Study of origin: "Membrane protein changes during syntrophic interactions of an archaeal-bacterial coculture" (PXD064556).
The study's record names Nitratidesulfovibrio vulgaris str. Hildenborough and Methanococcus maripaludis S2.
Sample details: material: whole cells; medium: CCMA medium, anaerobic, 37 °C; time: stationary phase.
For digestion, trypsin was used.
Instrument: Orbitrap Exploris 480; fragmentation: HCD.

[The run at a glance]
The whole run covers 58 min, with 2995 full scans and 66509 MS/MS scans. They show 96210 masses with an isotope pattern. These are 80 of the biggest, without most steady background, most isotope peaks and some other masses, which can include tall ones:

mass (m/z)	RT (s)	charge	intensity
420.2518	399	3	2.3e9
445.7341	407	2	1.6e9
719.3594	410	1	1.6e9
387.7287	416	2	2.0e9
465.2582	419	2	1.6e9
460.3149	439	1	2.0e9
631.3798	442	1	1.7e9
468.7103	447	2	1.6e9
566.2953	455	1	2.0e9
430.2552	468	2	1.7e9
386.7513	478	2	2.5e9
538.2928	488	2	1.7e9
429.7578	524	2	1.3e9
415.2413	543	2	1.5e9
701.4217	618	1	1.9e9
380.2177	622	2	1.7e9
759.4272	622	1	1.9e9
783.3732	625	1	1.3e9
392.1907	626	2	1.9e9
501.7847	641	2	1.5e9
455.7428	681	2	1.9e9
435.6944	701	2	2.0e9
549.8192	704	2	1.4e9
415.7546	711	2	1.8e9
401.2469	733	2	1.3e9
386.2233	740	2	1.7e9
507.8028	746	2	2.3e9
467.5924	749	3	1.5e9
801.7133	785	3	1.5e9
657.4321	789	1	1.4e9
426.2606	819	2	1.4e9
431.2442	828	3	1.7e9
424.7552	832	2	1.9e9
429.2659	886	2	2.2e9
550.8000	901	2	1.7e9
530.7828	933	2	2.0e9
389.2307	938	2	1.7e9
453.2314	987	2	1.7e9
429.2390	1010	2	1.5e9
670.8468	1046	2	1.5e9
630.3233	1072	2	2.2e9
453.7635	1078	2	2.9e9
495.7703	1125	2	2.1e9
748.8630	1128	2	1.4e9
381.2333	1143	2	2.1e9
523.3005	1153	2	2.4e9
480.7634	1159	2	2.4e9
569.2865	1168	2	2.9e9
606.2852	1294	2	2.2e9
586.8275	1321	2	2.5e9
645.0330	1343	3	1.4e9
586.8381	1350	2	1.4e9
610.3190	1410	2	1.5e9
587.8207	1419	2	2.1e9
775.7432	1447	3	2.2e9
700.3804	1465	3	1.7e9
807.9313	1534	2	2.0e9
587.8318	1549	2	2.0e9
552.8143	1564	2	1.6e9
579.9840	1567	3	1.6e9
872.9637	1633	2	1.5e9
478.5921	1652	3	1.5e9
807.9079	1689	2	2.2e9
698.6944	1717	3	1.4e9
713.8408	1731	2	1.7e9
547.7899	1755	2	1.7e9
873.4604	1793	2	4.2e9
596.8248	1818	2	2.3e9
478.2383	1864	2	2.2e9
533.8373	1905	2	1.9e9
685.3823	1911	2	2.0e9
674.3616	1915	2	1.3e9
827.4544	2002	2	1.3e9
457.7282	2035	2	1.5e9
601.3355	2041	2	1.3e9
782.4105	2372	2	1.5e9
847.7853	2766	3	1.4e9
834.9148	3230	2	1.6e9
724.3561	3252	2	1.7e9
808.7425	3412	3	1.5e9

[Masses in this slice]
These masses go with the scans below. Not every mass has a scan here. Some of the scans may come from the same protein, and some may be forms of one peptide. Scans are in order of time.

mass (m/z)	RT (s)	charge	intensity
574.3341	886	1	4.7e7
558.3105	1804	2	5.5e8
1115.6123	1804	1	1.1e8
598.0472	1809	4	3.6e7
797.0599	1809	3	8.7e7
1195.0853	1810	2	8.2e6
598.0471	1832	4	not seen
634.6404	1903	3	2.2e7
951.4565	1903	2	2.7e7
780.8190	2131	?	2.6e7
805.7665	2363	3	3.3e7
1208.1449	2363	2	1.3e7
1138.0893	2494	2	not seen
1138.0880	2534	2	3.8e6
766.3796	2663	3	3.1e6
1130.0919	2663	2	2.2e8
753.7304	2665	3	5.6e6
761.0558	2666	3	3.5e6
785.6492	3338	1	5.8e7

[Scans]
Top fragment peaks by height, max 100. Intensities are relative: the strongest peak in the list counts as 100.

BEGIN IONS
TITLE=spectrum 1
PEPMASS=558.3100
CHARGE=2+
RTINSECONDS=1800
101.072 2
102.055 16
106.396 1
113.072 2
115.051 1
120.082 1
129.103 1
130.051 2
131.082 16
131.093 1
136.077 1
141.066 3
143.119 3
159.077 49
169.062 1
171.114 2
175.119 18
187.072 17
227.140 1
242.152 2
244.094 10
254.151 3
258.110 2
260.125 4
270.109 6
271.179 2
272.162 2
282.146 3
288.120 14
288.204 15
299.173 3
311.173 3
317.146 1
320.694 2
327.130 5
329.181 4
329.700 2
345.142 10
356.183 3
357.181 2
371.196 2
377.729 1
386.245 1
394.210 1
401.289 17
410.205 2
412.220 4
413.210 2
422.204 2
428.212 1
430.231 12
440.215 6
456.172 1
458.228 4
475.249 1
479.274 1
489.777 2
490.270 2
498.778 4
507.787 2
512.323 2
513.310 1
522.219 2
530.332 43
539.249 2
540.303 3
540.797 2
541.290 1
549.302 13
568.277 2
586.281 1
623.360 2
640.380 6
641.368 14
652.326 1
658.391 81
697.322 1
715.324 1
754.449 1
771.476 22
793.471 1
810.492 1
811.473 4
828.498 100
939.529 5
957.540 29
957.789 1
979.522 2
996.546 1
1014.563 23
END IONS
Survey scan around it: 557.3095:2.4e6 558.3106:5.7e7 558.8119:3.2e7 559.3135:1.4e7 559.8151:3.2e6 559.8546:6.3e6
Top candidate: TGEGLQELLR
Match confidence: confident
Runners-up: none
Source protein: Ferrous iron transport protein B (feoB, Q728N2, Nitratidesulfovibrio vulgaris)
Fragment annotation: 101.072 (Imm-Q); 102.055 (Imm-E); 131.082 (a2); 141.066 (b2-H2O); 143.119 (int. GL-CO); 159.077 (b2); 169.062 (int. GE-H2O); 171.114 (int. GL); 175.119 (y1); 187.072 (int. GE); 242.152 (int. LQ); 244.094 (int. GEG); 258.110 (int. QE); 260.125 (a3); 270.109 (b3-H2O); 271.179 (y2-NH3); 288.120 (b3); 288.204 (y2); 299.173 (int. GLQ); 317.146 (a4); 320.694 (y5-H2O^2); 327.130 (b4-H2O); 329.700 (y5^2); 345.142 (b4); 357.181 (int. GEGL); 371.196 (int. LQE); 377.729 (y6-NH3^2); 386.245 (y6^2); 401.289 (y3); 428.212 (int. EGLQ); 430.231 (a5); 440.215 (b5-H2O); 458.228 (b5); 479.274 (y8^2); 498.778 (y9-H2O^2); 507.787 (y9^2); 512.323 (y4-H2O); 513.310 (y4-NH3); 530.332 (y4); 549.302 (p-H2O^2); 568.277 (b6-H2O); 586.281 (b6); 640.380 (y5-H2O); 641.368 (y5-NH3); 658.391 (y5); 697.322 (b7-H2O); 715.324 (b7); 754.449 (y6-NH3); 771.476 (y6); 810.492 (y7-H2O); 811.473 (y7-NH3); 828.498 (y7); 939.529 (y8-H2O); 957.540 (y8); 996.546 (y9-H2O); 1014.563 (y9)

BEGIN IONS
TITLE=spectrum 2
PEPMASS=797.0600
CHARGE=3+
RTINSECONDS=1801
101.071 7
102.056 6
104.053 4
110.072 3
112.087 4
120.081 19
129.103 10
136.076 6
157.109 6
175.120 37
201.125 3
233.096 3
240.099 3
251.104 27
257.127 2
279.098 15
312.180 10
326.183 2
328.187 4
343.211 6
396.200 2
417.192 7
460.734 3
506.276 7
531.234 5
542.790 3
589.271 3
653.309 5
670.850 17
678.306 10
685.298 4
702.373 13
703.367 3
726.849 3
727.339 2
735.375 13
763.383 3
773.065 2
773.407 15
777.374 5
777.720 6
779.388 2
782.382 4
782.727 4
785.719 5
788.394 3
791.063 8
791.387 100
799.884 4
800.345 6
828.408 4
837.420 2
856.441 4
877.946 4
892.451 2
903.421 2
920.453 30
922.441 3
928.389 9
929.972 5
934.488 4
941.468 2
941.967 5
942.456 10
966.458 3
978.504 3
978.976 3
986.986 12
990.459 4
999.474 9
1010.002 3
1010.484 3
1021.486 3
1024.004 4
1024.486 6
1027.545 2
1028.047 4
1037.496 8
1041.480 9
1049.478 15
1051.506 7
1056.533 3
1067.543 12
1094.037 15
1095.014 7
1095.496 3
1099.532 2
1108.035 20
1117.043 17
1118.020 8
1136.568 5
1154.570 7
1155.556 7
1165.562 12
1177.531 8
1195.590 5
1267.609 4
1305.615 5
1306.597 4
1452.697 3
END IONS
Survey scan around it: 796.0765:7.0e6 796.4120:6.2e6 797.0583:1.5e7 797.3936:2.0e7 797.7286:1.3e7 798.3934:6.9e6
Top candidate: RMENFIEEQQFFAGRYPAR
Match confidence: confident
Runners-up: none
Source protein: Ferrous iron transport protein B (feoB, Q728N2, Nitratidesulfovibrio vulgaris)
Fragment annotation: 101.071 (Imm-Q); 102.056 (Imm-E); 104.053 (Imm-M); 112.087 (Imm-R-NH3); 120.081 (Imm-F); 136.076 (Imm-Y); 157.109 (y1-H2O); 175.120 (y1); 257.127 (int. QQ); 326.183 (y3-NH3); 343.211 (y3); 396.200 (b6^2); 417.192 (b3); 460.734 (y8-NH3^2); 506.276 (y4); 531.234 (b4); 542.790 (y9^2); 589.271 (b9^2); 653.309 (b10^2); 670.850 (y11^2); 678.306 (b5); 702.373 (y6-NH3); 726.849 (y12-NH3^2); 735.375 (y12^2); 773.407 (y7-NH3); 791.063 (p-H2O^3); 791.387 (b6); 799.884 (y13^2); 856.441 (y14^2); 903.421 (b7-NH3); 929.972 (y15^2); 942.456 (b15^2); 986.986 (y16^2); 1021.486 (a8); 1049.478 (b8); 1051.506 (y17^2); 1067.543 (y9-NH3); 1099.532 (b18-NH3^2); 1108.035 (b18^2); 1117.043 (y18^2); 1177.531 (b9); 1195.590 (y10-NH3); 1305.615 (b10); 1452.697 (y12-NH3)

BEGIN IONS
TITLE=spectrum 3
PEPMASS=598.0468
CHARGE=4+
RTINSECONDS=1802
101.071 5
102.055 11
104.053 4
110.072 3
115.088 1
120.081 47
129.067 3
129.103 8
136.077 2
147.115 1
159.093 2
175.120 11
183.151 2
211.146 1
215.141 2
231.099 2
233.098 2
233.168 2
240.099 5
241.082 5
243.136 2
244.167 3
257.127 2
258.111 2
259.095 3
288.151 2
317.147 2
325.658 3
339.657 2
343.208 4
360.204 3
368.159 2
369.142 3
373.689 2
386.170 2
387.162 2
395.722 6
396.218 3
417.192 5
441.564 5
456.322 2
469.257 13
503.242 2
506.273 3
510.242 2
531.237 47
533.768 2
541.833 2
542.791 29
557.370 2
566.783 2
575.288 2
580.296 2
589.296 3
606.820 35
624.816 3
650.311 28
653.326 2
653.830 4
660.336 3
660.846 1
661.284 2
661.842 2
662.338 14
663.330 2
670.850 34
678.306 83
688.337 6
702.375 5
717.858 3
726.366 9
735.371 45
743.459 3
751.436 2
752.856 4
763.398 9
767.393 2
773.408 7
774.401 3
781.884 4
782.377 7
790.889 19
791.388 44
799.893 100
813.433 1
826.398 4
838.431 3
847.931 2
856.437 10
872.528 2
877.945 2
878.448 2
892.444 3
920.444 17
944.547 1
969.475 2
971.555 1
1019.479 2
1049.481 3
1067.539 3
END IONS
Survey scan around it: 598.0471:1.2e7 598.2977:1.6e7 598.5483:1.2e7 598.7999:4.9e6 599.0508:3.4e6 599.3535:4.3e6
Same neutral mass as scan 2, in a different charge state and at about the same time. Recurring here: scan 2's y1, y3, y4, y9^2, y11^2, y12^2, y13^2 and y14^2.
Top candidate: RMENFIEEQQFFAGRYPAR
Match confidence: confident
Runners-up: none
Source protein: Ferrous iron transport protein B (feoB, Q728N2, Nitratidesulfovibrio vulgaris)
Fragment annotation: 101.071 (Imm-Q); 102.055 (Imm-E); 104.053 (Imm-M); 120.081 (Imm-F); 129.067 (int. AG); 136.077 (Imm-Y); 175.120 (y1); 215.141 (int. IE-CO); 231.099 (int. EE-CO); 240.099 (int. EQ-H2O); 241.082 (int. EE-H2O); 243.136 (int. IE); 257.127 (int. QQ); 258.111 (int. EQ); 259.095 (int. EE); 288.151 (b2); 339.657 (b5^2); 343.208 (y3); 360.204 (y6^2); 368.159 (int. EQQ-H2O); 386.170 (int. EQQ); 395.722 (y7^2); 417.192 (b3); 469.257 (y8^2); 503.242 (a4); 506.273 (y4); 531.237 (b4); 542.791 (y9^2); 606.820 (y10^2); 650.311 (a5); 661.284 (b5-NH3); 662.338 (y11-NH3^2); 670.850 (y11^2); 678.306 (b5); 702.375 (y6-NH3); 726.366 (y12-H2O^2); 735.371 (y12^2); 763.398 (a6); 773.408 (y7-NH3); 790.889 (y13-H2O^2); 791.388 (b6); 799.893 (y13^2); 847.931 (y14-NH3^2); 856.437 (y14^2); 1049.481 (b8); 1067.539 (y9-NH3)

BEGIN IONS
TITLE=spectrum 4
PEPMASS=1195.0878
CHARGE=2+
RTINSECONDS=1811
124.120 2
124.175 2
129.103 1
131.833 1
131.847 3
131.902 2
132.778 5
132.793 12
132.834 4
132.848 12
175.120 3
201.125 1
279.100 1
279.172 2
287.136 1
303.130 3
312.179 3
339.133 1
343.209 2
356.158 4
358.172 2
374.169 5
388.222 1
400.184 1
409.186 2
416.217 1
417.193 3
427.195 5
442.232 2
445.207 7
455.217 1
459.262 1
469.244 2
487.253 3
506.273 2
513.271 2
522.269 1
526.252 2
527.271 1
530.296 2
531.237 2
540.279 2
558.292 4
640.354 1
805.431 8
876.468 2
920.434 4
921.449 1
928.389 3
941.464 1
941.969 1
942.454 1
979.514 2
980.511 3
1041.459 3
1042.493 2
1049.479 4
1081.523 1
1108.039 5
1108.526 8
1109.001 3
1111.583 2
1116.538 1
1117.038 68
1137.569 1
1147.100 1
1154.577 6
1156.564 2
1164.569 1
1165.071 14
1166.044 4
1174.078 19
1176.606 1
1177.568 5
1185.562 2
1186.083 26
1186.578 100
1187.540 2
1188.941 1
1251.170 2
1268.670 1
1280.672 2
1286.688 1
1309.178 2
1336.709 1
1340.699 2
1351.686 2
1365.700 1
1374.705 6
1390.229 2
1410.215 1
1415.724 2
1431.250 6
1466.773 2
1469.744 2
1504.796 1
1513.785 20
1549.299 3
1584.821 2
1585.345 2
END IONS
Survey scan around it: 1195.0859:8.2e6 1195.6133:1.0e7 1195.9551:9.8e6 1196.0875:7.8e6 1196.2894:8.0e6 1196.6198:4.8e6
The same neutral mass as scan 2, at another charge and at about the same time. Recurring here: scan 2's b4, b8, b15^2, b18^2, y1, y3, y4 and y18^2.
Top candidate: RMENFIEEQQFFAGRYPAR
Match confidence: fairly confident
Runners-up: none
Source protein: Ferrous iron transport protein B (feoB, Q728N2, Nitratidesulfovibrio vulgaris)
Fragment annotation: 175.120 (y1); 343.209 (y3); 417.193 (b3); 506.273 (y4); 531.237 (b4); 920.434 (b7); 921.449 (y15-NH3^2); 942.454 (b15^2); 1042.493 (y17-H2O^2); 1049.479 (b8); 1108.039 (b18^2); 1108.526 (y18-NH3^2); 1117.038 (y18^2); 1186.083 (p-H2O^2); 1186.578 (p-NH3^2); 1340.699 (y11); 1469.744 (y12)

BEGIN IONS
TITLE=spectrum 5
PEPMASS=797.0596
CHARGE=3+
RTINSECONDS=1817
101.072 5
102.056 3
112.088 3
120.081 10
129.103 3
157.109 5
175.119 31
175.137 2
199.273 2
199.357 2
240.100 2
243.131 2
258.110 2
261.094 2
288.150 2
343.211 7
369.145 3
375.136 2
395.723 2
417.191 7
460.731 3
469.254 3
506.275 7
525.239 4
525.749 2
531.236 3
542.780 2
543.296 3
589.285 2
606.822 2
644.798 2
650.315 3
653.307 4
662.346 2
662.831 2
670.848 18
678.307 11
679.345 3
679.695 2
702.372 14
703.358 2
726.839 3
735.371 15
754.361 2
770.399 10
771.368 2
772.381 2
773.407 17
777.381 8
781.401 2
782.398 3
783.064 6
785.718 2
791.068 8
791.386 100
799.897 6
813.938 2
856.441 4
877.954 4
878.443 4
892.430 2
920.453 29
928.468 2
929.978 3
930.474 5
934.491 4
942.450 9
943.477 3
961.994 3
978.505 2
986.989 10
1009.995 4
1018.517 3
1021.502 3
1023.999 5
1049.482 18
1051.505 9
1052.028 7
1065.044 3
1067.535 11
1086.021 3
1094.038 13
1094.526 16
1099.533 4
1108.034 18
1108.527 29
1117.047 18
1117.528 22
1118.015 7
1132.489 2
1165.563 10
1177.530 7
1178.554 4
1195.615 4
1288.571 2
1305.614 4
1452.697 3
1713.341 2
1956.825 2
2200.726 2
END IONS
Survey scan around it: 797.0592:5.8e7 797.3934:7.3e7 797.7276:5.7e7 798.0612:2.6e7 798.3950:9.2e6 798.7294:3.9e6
Same neutral mass as scan 3, in a different charge state and at about the same time. Shared peaks include that scan's y7^2, y8^2, y9^2, y10^2, y11^2, y12^2, y13^2 and y14^2.
Top candidate: RMENFIEEQQFFAGRYPAR
Match confidence: confident
Runners-up: none
Source protein: Ferrous iron transport protein B (feoB, Q728N2, Nitratidesulfovibrio vulgaris)
Fragment annotation: 101.072 (Imm-Q); 102.056 (Imm-E); 112.088 (Imm-R-NH3); 120.081 (Imm-F); 157.109 (y1-H2O); 175.119 (y1); 240.100 (int. EQ-H2O); 258.110 (int. EQ); 288.150 (b2); 343.211 (y3); 375.136 (int. MEN); 395.723 (y7^2); 417.191 (b3); 460.731 (y8-NH3^2); 469.254 (y8^2); 506.275 (y4); 525.239 (b8^2); 531.236 (b4); 542.780 (y9^2); 606.822 (y10^2); 644.798 (b10-NH3^2); 650.315 (a5); 653.307 (b10^2); 662.346 (y11-NH3^2); 670.848 (y11^2); 678.307 (b5); 702.372 (y6-NH3); 726.839 (b11^2); 735.371 (y12^2); 773.407 (y7-NH3); 791.386 (b6); 799.897 (y13^2); 856.441 (y14^2); 929.978 (y15^2); 930.474 (y15^2 iso1); 942.450 (b15^2); 986.989 (y16^2); 1049.482 (b8); 1051.505 (y17^2); 1067.535 (y9-NH3); 1108.034 (b18^2); 1108.527 (y18-NH3^2); 1117.047 (y18^2); 1177.530 (b9); 1195.615 (y10-NH3); 1288.571 (b10-NH3); 1305.614 (b10); 1452.697 (y12-NH3)

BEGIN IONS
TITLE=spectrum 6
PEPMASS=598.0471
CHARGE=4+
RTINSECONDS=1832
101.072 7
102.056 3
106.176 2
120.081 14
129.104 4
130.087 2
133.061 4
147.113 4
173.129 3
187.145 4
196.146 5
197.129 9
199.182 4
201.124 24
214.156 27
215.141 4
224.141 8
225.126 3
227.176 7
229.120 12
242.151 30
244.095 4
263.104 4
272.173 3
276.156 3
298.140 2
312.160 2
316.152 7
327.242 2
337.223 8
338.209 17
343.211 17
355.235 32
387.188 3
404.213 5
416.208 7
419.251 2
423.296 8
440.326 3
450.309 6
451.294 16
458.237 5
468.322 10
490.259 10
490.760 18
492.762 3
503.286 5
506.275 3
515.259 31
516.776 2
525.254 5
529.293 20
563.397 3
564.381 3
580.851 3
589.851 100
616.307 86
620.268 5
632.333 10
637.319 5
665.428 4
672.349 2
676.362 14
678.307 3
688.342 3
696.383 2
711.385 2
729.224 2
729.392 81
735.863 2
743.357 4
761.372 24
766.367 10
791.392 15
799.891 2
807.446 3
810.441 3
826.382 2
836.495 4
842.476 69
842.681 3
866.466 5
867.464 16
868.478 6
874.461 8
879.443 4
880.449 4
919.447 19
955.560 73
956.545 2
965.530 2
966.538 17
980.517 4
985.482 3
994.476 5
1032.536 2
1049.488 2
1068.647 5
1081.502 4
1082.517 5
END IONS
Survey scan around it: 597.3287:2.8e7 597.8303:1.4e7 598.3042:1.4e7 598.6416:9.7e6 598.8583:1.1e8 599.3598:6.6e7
The same neutral mass as scan 2, at another charge. Shared peaks include scan 2's b5, b6, b8, y3, y4 and y13^2.
Top candidate: RMENFIEEQQFFAGRYPAR
Match confidence: fairly confident
Runners-up: none
Source protein: Ferrous iron transport protein B (feoB, Q728N2, Nitratidesulfovibrio vulgaris)
Fragment annotation: 101.072 (Imm-Q); 102.056 (Imm-E); 120.081 (Imm-F); 343.211 (y3); 506.275 (y4); 678.307 (b5); 791.392 (b6); 799.891 (y13^2); 1049.488 (b8)
Looks chimeric with: QLLLLTGDAPR (2+), giving 242.151 (b2); 272.173 (y2); 355.235 (b3); 458.237 (y4); 468.322 (b4); 515.259 (y5); 616.307 (y6); 729.392 (y7); 842.476 (y8); 955.560 (y9); 1068.647 (y10)

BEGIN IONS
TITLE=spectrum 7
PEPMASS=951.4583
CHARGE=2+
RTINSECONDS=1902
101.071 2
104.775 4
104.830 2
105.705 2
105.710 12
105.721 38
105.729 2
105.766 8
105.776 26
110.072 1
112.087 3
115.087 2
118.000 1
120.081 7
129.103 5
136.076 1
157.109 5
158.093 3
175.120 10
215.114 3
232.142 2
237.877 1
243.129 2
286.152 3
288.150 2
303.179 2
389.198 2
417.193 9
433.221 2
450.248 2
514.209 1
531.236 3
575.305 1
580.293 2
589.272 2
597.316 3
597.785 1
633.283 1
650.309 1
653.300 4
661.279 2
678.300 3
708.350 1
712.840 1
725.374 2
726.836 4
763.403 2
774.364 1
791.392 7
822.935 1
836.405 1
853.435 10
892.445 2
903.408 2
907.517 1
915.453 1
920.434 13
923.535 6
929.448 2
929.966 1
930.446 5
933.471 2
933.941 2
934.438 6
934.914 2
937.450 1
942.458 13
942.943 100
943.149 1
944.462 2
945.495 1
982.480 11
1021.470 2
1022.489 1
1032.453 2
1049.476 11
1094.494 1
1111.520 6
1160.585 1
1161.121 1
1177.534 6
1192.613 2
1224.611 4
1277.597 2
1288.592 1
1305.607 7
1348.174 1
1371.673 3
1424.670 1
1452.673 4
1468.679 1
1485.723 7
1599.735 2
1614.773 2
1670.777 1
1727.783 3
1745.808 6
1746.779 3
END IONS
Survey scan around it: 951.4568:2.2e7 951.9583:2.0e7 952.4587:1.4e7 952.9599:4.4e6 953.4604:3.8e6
Compared with scan 5, the neutral mass is about 487.25 Da lighter. Shared peaks include that scan's b5, b6, b8, b9, b10, b10^2, b11^2 and y1.
Top candidate: RMENFIEEQQFFAGR
Match confidence: confident
Runners-up: none
Source protein: Ferrous iron transport protein B (feoB, Q728N2, Nitratidesulfovibrio vulgaris)
Fragment annotation: 101.071 (Imm-Q); 112.087 (Imm-R-NH3); 120.081 (Imm-F); 157.109 (y1-H2O); 158.093 (y1-NH3); 175.120 (y1); 215.114 (y2-NH3); 232.142 (y2); 286.152 (y3-NH3); 288.150 (b2); 303.179 (y3); 389.198 (a3); 417.193 (b3); 433.221 (y4-NH3); 450.248 (y4); 514.209 (b4-NH3); 531.236 (b4); 580.293 (y5-NH3); 589.272 (b9^2); 597.316 (y5); 650.309 (a5); 653.300 (b10^2); 661.279 (b5-NH3); 678.300 (b5); 708.350 (y6-NH3); 725.374 (y6); 726.836 (b11^2); 774.364 (b6-NH3); 791.392 (b6); 836.405 (y7-NH3); 853.435 (y7); 903.408 (b7-NH3); 920.434 (b7); 942.458 (p-H2O^2); 942.943 (p-NH3^2); 982.480 (y8); 1032.453 (b8-NH3); 1049.476 (b8); 1094.494 (y9-NH3); 1111.520 (y9); 1177.534 (b9); 1224.611 (y10); 1277.597 (a10); 1305.607 (b10); 1371.673 (y11); 1424.670 (a11); 1452.673 (b11); 1468.679 (y12-NH3); 1485.723 (y12); 1599.735 (b12); 1614.773 (y13); 1670.777 (b13); 1727.783 (b14); 1745.808 (y14)

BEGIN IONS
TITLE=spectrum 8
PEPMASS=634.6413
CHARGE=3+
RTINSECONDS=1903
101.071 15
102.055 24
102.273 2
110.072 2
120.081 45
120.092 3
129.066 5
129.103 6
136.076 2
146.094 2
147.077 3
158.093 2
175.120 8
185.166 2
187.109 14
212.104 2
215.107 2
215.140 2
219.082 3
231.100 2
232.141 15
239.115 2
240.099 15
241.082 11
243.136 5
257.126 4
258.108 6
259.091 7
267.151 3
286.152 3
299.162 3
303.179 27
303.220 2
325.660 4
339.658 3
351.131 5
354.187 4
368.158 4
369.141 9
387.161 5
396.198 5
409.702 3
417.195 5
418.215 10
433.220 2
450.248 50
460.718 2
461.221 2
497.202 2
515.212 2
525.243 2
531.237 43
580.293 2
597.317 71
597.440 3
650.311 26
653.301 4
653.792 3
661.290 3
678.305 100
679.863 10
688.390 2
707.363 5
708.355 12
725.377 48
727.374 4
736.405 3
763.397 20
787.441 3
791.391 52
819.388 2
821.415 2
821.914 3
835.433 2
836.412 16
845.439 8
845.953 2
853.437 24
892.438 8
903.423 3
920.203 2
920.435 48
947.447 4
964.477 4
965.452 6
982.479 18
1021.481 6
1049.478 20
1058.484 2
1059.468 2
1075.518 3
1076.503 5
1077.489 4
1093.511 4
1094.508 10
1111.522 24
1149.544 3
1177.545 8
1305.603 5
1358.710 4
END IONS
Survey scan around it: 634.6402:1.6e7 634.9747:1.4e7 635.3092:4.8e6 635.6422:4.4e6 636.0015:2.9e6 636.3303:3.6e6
Same neutral mass as scan 7, in a different charge state and at about the same time. Recurring here: scan 7's y2, y3, y4, y5, y6, y7, y8 and y9.
Top candidate: RMENFIEEQQFFAGR
Match confidence: confident
Runners-up: none
Source protein: Ferrous iron transport protein B (feoB, Q728N2, Nitratidesulfovibrio vulgaris)
Fragment annotation: 101.071 (Imm-Q); 102.055 (Imm-E); 120.081 (Imm-F); 129.066 (int. AG); 158.093 (y1-NH3); 175.120 (y1); 215.140 (int. IE-CO); 231.100 (int. EE-CO); 232.141 (y2); 240.099 (int. EQ-H2O); 241.082 (int. EE-H2O); 243.136 (int. IE); 257.126 (int. QQ); 258.108 (int. EQ); 259.091 (int. EE); 286.152 (y3-NH3); 299.162 (y5^2); 303.179 (y3); 339.658 (b5^2); 396.198 (b6^2); 417.195 (b3); 433.220 (y4-NH3); 450.248 (y4); 460.718 (b7^2); 461.221 (b7^2 iso1); 515.212 (int. EEQQ); 525.243 (b8^2); 531.237 (b4); 580.293 (y5-NH3); 597.317 (y5); 650.311 (a5); 653.301 (b10^2); 678.305 (b5); 708.355 (y6-NH3); 725.377 (y6); 763.397 (a6); 791.391 (b6); 836.412 (y7-NH3); 853.437 (y7); 892.438 (a7); 920.435 (b7); 964.477 (y8-H2O); 965.452 (y8-NH3); 982.479 (y8); 1021.481 (a8); 1049.478 (b8); 1093.511 (y9-H2O); 1111.522 (y9); 1149.544 (a9); 1177.545 (b9); 1305.603 (b10)

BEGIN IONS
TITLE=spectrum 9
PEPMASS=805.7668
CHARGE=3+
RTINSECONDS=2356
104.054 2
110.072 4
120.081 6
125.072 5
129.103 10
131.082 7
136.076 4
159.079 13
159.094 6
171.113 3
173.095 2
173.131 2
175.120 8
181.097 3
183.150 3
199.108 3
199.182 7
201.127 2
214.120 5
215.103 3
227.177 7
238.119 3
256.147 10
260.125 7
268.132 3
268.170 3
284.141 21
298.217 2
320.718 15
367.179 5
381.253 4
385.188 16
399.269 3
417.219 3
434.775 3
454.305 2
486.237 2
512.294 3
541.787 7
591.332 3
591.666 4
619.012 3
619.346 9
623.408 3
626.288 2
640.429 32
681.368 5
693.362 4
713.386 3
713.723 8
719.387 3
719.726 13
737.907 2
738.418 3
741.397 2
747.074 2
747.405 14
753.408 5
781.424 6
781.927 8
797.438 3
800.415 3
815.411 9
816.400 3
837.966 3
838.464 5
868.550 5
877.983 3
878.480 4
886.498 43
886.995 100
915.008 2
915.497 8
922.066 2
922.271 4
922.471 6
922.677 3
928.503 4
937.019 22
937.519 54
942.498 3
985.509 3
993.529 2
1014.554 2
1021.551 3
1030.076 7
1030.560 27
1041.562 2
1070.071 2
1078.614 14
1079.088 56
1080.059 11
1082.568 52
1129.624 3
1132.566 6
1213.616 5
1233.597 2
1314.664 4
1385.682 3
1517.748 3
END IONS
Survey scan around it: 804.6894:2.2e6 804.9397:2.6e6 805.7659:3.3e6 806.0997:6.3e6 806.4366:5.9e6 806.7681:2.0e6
Top candidate: SATPWTPLSISYGADLDPVIRR
Match confidence: confident
Runners-up: none
Source protein: Ferrous iron transport protein B (feoB, Q728N2, Nitratidesulfovibrio vulgaris)
Fragment annotation: 131.082 (a2); 136.076 (Imm-Y); 159.079 (b2); 159.094 (Imm-W); 175.120 (y1); 260.125 (b3); 320.718 (y5^2); 367.179 (int. TPW-H2O); 385.188 (int. TPW); 434.775 (y7^2); 486.237 (int. TPWT); 623.408 (y5-NH3); 626.288 (b6-H2O); 640.429 (y5); 681.368 (y12^2); 719.387 (y19^3); 737.907 (y13^2); 781.424 (y14^2); 781.927 (y14^2 iso1); 837.966 (y15^2); 838.464 (y15^2 iso1); 868.550 (y7); 877.983 (y16-NH3^2); 878.480 (y16-NH3^2 iso1); 886.498 (y16^2); 928.503 (y17-NH3^2); 937.019 (y17^2); 1021.551 (y18-NH3^2); 1070.071 (y19-NH3^2)

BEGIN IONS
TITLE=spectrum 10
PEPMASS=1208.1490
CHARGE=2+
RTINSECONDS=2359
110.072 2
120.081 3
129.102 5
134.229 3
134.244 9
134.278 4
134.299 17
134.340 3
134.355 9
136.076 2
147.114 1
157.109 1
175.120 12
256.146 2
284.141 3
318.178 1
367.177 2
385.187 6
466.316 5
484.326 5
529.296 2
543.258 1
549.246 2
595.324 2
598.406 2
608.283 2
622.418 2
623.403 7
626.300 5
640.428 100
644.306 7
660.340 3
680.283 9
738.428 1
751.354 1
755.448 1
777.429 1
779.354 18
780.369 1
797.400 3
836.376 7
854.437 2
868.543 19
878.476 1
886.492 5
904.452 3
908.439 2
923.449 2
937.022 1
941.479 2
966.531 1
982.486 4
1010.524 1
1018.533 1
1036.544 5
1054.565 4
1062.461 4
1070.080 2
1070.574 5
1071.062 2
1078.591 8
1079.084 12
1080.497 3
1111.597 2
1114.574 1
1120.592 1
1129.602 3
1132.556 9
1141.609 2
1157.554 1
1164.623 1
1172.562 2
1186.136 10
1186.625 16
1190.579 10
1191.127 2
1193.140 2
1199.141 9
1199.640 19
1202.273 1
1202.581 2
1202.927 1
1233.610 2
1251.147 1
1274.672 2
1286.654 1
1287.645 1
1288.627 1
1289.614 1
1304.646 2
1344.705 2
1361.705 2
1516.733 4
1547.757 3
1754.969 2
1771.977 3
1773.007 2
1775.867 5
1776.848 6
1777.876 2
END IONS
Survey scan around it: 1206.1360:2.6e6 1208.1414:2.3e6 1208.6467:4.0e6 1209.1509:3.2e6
The same neutral mass as scan 9, in a different charge state and at about the same time. Shared peaks include scan 9's y1, y5, y7, y16^2 and y17^2.
Top candidate: SATPWTPLSISYGADLDPVIRR
Match confidence: confident
Runners-up: none
Source protein: Ferrous iron transport protein B (feoB, Q728N2, Nitratidesulfovibrio vulgaris)
Fragment annotation: 136.076 (Imm-Y); 157.109 (y1-H2O); 175.120 (y1); 256.146 (int. PW-CO); 284.141 (int. PW); 367.177 (int. TPW-H2O); 385.187 (int. TPW); 466.316 (int. PVIR); 543.258 (b5); 595.324 (int. PWTPL); 623.403 (y5-NH3); 626.300 (b6-H2O); 640.428 (y5); 644.306 (b6); 738.428 (y6-NH3); 755.448 (y6); 854.437 (b8); 868.543 (y7); 886.492 (y16^2); 923.449 (b9-H2O); 937.022 (y17^2); 941.479 (b9); 966.531 (y8-NH3); 1036.544 (b10-H2O); 1054.565 (b10); 1070.080 (y19-NH3^2); 1070.574 (y19-NH3^2 iso1); 1078.591 (y19^2); 1079.084 (y19^2 iso1); 1120.592 (y20-NH3^2); 1141.609 (b11); 1164.623 (y21^2); 1199.141 (p-H2O^2); 1199.640 (p-NH3^2); 1274.672 (y11); 1286.654 (b12-H2O); 1304.646 (b12); 1344.705 (y12-NH3); 1361.705 (y12); 1547.757 (b15); 1754.969 (y16-NH3); 1771.977 (y16); 1775.867 (b17)

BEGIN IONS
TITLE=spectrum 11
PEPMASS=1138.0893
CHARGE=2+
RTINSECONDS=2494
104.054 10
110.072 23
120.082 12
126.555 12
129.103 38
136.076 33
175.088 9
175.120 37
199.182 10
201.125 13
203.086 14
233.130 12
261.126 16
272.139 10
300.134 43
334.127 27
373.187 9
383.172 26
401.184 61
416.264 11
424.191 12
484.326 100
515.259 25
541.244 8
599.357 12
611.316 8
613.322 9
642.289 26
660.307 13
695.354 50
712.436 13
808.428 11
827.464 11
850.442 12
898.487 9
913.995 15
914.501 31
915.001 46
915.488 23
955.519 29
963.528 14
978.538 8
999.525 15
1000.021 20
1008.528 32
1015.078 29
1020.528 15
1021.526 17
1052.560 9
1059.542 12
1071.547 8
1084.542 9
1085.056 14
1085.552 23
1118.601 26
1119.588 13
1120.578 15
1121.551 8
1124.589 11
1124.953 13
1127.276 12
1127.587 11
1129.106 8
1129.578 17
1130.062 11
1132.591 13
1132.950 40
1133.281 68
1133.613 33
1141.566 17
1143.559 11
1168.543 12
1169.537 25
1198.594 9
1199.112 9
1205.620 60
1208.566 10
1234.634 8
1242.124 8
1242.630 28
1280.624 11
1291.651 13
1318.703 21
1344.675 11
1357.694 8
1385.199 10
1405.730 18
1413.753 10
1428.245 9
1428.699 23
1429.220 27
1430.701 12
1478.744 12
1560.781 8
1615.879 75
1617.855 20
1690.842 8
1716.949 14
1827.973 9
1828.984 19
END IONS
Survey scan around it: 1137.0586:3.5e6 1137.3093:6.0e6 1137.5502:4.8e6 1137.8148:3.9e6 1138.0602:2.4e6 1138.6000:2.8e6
Top candidate: SATPW[+15.9949]TPLSISYGADLDPVIR
Match confidence: leaning
Runners-up: SATP[+15.9949]WTPLSISYGADLDPVIR (doubtful)
Localization is not certain.
Source protein: Ferrous iron transport protein B (feoB, Q728N2, Nitratidesulfovibrio vulgaris), if the peptide is right
Fragment annotation, assuming the first: 136.076 (Imm-Y); 175.120 (y1); 383.172 (int. TPW[+15.9949]-H2O); 401.184 (int. TPW[+15.9949]); 484.326 (y4); 541.244 (b5-H2O); 599.357 (y5); 611.316 (int. PW[+15.9949]TPL); 642.289 (b6-H2O); 660.307 (b6); 712.436 (y6); 808.428 (y15^2); 827.464 (y7); 850.442 (y16-NH3^2); 898.487 (y8); 955.519 (y9); 999.525 (y18-H2O^2); 1000.021 (y18-NH3^2); 1008.528 (y18^2); 1052.560 (b10-H2O); 1085.552 (y20-H2O^2); 1118.601 (y10); 1129.578 (p-NH3^2); 1205.620 (y11); 1318.703 (y12); 1405.730 (y13); 1430.701 (b14-H2O); 1615.879 (y15); 1716.949 (y16)

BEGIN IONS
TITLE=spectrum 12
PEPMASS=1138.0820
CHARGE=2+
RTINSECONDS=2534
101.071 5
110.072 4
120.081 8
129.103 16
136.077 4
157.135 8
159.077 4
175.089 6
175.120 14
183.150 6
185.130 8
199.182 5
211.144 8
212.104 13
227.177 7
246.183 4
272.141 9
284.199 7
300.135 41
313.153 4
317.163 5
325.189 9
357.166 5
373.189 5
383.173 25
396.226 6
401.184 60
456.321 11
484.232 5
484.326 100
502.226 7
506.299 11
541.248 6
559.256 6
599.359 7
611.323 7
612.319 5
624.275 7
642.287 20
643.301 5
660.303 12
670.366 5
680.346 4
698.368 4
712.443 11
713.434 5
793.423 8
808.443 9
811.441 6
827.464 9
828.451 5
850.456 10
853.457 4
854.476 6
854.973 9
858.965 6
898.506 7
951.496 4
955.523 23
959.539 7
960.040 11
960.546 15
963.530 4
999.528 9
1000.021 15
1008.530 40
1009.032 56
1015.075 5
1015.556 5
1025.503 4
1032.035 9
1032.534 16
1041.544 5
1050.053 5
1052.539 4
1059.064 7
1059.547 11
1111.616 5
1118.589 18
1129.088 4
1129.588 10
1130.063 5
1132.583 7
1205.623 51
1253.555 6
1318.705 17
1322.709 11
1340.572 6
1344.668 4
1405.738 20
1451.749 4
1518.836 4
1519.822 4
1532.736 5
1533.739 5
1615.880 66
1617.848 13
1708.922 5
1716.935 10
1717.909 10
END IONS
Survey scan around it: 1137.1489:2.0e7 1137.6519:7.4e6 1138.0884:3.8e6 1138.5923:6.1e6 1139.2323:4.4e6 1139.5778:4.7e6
Top candidate: SATPW[+15.9949]TPLSISYGADLDPVIR
Match confidence: leaning
Runners-up: SATP[+15.9949]WTPLSISYGADLDPVIR (doubtful)
Localization is not certain.
Source protein: Ferrous iron transport protein B (feoB, Q728N2, Nitratidesulfovibrio vulgaris), if the peptide is right
Fragment annotation, assuming the first: 136.077 (Imm-Y); 159.077 (b2); 175.120 (y1); 183.150 (int. PL-CO); 211.144 (int. PL); 272.141 (int. PW[+15.9949]-CO); 300.135 (int. PW[+15.9949]); 383.173 (int. TPW[+15.9949]-H2O); 401.184 (int. TPW[+15.9949]); 484.326 (y4); 541.248 (b5-H2O); 559.256 (b5); 599.359 (y5); 611.323 (int. PW[+15.9949]TPL); 642.287 (b6-H2O); 660.303 (b6); 712.443 (y6); 808.443 (y15^2); 827.464 (y7); 850.456 (y16-NH3^2); 858.965 (y16^2); 898.506 (y8); 951.496 (y17-NH3^2); 955.523 (y9); 999.528 (y18-H2O^2); 1000.021 (y18-NH3^2); 1008.530 (y18^2); 1009.032 (y18^2 iso1); 1050.053 (y19-H2O^2); 1052.539 (b10-H2O); 1059.064 (y19^2); 1118.589 (y10); 1129.088 (p-H2O^2); 1129.588 (p-NH3^2); 1205.623 (y11); 1318.705 (y12); 1405.738 (y13); 1518.836 (y14); 1615.880 (y15); 1716.935 (y16)

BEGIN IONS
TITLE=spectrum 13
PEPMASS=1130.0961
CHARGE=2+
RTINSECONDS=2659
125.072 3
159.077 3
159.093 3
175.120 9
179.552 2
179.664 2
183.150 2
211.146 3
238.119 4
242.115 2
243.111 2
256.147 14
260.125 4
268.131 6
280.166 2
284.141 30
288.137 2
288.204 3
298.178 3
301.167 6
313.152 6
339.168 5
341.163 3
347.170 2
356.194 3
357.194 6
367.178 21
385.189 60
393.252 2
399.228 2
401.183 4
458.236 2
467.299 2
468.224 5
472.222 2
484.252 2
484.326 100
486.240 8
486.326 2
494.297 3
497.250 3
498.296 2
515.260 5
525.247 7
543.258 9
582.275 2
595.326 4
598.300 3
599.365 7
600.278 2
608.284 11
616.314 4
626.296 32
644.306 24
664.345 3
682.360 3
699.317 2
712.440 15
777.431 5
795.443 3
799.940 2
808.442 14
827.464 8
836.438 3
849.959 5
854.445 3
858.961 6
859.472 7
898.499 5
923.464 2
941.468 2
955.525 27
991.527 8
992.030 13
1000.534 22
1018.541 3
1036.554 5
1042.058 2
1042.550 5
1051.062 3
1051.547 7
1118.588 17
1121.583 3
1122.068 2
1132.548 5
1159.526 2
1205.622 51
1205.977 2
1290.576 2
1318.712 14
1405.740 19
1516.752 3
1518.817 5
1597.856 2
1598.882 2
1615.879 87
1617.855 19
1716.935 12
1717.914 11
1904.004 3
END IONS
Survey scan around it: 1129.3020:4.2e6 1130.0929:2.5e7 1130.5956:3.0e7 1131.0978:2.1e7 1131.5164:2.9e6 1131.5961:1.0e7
Against scan 9, this peptide measures about 156.10 Da lighter. The peaks in common include scan 9's b2, b3 and y1. Moved by the same mass, divided by the ion's charge: scan 9's y5 to 484.326 (y4 here), y7 to 712.440 (y6 here), y16^2 to 808.442 (y15^2 here), y17^2 to 858.961 (y16^2 here).
Top candidate: SATPWTPLSISYGADLDPVIR
Match confidence: confident
Runners-up: none
Source protein: Ferrous iron transport protein B (feoB, Q728N2, Nitratidesulfovibrio vulgaris)
Fragment annotation: 159.077 (b2); 159.093 (Imm-W); 175.120 (y1); 183.150 (int. PL-CO); 211.146 (int. PL); 242.115 (b3-H2O); 256.147 (int. PW-CO); 260.125 (b3); 280.166 (int. PLS-H2O); 284.141 (int. PW); 288.137 (int. WT); 288.204 (y2); 298.178 (int. PLS); 339.168 (b4-H2O); 367.178 (int. TPW-H2O); 385.189 (int. TPW); 399.228 (int. TPLS); 467.299 (y4-NH3); 484.326 (y4); 486.240 (int. TPWT); 498.296 (int. PLSIS); 515.260 (a5); 525.247 (b5-H2O); 543.258 (b5); 595.326 (int. PWTPL); 616.314 (a6); 626.296 (b6-H2O); 644.306 (b6); 682.360 (int. PWTPLS); 712.440 (y6); 808.442 (y15^2); 827.464 (y7); 836.438 (b8-H2O); 849.959 (y16-H2O^2); 854.445 (b8); 858.961 (y16^2); 898.499 (y8); 923.464 (b9-H2O); 941.468 (b9); 955.525 (y9); 991.527 (y18-H2O^2); 992.030 (y18-H2O^2 iso1); 1000.534 (y18^2); 1036.554 (b10-H2O); 1042.058 (y19-H2O^2); 1042.550 (y19-NH3^2); 1051.062 (y19^2); 1118.588 (y10); 1121.583 (p-NH3^2); 1205.622 (y11); 1318.712 (y12); 1405.740 (y13); 1518.817 (y14); 1597.856 (y15-H2O); 1615.879 (y15); 1716.935 (y16)

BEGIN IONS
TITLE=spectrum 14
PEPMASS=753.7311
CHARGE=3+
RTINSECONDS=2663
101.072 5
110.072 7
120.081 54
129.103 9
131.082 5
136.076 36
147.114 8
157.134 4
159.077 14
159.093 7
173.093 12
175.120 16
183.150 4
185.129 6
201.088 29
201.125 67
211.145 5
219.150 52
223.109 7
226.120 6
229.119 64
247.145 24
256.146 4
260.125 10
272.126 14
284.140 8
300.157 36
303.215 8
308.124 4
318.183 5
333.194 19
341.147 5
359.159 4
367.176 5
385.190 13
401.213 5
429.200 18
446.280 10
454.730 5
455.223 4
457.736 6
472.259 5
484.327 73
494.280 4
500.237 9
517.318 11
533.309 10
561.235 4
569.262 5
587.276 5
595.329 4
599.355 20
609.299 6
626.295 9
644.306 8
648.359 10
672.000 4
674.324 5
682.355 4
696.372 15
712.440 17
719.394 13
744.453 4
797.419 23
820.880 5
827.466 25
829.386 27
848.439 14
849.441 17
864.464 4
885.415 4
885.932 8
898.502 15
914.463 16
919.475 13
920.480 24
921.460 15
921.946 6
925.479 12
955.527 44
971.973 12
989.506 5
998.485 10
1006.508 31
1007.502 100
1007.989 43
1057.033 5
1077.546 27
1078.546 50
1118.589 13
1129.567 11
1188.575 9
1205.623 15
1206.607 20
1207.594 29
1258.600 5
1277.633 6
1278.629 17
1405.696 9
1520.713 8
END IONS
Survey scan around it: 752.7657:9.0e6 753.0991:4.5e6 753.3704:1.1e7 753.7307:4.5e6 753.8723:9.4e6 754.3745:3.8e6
Same neutral mass as scan 13, in a different charge state and at about the same time. Shared peaks include that scan's y1, y4, y6, y7, y8, y9, y10 and y11.
Top candidate: SATPWTPLSISYGADLDPVIR
Match confidence: confident
Runners-up: none
Source protein: Ferrous iron transport protein B (feoB, Q728N2, Nitratidesulfovibrio vulgaris)
Fragment annotation: 131.082 (a2); 136.076 (Imm-Y); 159.077 (b2); 159.093 (Imm-W); 175.120 (y1); 260.125 (b3); 308.124 (int. SYG); 367.176 (int. TPW-H2O); 385.190 (int. TPW); 484.327 (y4); 595.329 (int. PWTPL); 599.355 (y5); 626.295 (b6-H2O); 644.306 (b6); 682.355 (int. PWTPLS); 712.440 (y6); 827.466 (y7); 898.502 (y8); 955.527 (y9); 1118.589 (y10); 1205.623 (y11)
Looks chimeric with: DLAEASAEAMALWK (2+), giving 147.114 (y1); 229.119 (b2); 300.157 (b3); 333.194 (y2); 429.200 (b4); 446.280 (y3); 500.237 (b5); 517.318 (y4); 648.359 (y5); 719.394 (y6); 848.439 (y7); 919.475 (y8); 1006.508 (y9); 1077.546 (y10); 1277.633 (y12)

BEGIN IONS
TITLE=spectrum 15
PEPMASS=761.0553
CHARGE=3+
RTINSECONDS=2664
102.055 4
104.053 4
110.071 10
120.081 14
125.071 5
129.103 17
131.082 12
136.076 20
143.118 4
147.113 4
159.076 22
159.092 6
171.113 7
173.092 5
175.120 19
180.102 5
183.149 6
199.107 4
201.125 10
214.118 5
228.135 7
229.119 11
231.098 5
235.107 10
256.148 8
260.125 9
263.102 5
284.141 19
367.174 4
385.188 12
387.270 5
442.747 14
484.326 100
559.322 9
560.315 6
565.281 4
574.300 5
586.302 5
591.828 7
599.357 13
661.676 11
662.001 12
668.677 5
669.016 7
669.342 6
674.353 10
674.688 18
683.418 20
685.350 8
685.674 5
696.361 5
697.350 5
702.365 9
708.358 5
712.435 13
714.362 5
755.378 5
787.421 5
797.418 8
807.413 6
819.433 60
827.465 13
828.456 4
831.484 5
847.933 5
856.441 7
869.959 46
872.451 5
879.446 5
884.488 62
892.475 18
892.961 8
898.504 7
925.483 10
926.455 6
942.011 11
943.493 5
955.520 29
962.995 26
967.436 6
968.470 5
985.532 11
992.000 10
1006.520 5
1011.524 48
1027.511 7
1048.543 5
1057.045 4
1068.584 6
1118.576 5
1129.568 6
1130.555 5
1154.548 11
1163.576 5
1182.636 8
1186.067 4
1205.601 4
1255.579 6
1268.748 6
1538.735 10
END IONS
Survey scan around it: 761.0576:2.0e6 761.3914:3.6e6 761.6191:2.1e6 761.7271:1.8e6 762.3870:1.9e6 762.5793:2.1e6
Top candidate: no peptide assigned

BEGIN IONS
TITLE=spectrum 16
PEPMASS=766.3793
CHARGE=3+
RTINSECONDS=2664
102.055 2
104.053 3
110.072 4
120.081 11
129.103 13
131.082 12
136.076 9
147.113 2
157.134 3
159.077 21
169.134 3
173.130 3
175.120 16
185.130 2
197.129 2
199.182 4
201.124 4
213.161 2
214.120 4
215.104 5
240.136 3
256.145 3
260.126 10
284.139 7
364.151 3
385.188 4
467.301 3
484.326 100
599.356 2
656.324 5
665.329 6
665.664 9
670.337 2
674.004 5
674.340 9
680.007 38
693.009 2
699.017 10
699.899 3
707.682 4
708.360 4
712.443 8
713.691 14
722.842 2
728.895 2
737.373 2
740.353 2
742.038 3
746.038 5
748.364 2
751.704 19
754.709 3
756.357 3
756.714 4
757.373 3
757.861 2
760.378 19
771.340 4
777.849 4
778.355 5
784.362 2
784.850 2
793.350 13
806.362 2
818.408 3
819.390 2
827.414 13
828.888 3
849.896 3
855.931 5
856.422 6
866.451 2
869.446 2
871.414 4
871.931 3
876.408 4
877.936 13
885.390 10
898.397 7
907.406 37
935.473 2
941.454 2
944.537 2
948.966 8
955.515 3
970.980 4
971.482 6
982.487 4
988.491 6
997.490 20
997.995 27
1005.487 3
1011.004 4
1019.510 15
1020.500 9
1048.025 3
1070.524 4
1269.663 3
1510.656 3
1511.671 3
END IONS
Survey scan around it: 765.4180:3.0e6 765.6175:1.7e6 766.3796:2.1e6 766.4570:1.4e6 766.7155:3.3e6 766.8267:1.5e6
Compared with scan 13, this peptide measures about 37.94 Da heavier. Recurring here: that scan's b2, b3, y1, y4 and y6. Moved by the same mass, divided by the ion's charge: scan 13's y15^2 to 827.414, y16^2 to 877.936, y18^2 to 1019.510.
Top candidate: SATPWTPLSISYGADLDPVIR, carrying a calcium ion in place of two protons (+37.947 Da) at an undetermined site
Match confidence: fairly confident
Runners-up: none
Source protein: Ferrous iron transport protein B (feoB, Q728N2, Nitratidesulfovibrio vulgaris)
Fragment annotation: 131.082 (a2); 136.076 (Imm-Y); 159.077 (b2); 175.120 (y1); 260.126 (b3); 385.188 (int. TPW); 467.301 (y4-NH3); 484.326 (y4); 599.356 (y5); 680.007 (y18^3); 712.443 (y6); 713.691 (y19^3); 737.373 (y20^3); 760.378 (p-H2O^3); 818.408 (y15-H2O^2); 827.414 (y15^2); 877.936 (y16^2); 970.980 (y17^2); 971.482 (y17^2 iso1); 1019.510 (y18^2)

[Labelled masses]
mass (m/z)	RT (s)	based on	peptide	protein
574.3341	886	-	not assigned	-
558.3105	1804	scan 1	TGEGLQELLR	feoB
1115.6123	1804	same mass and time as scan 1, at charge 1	TGEGLQELLR	feoB
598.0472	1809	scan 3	RMENFIEEQQFFAGRYPAR	feoB
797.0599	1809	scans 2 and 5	RMENFIEEQQFFAGRYPAR	feoB
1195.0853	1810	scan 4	RMENFIEEQQFFAGRYPAR	feoB
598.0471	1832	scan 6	RMENFIEEQQFFAGRYPAR	feoB
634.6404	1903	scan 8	RMENFIEEQQFFAGR	feoB
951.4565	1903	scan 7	RMENFIEEQQFFAGR	feoB
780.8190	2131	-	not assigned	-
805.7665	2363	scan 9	SATPWTPLSISYGADLDPVIRR	feoB
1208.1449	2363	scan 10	SATPWTPLSISYGADLDPVIRR	feoB
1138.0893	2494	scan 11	SATPW[+15.9949]TPLSISYGADLDPVIR (uncertain)	feoB, if the peptide is right
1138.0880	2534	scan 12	SATPW[+15.9949]TPLSISYGADLDPVIR (uncertain)	feoB, if the peptide is right
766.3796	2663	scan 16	SATPWTPLSISYGADLDPVIR with a calcium ion in place of two protons (+37.947 Da); the site is not settled	feoB
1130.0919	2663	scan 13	SATPWTPLSISYGADLDPVIR	feoB
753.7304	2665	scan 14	SATPWTPLSISYGADLDPVIR	feoB
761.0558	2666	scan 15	not assigned	-
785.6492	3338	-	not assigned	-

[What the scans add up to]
- Scans 1, 2, 3, 4, 5, 6, 7, 8, 9, 10, 13, 14 and 16: 5 peptides of Ferrous iron transport protein B (feoB, Q728N2, Nitratidesulfovibrio vulgaris). These scans cover residues 149-158 and 168-207 of its 732 residues. Scans 11 and 12 may belong here too.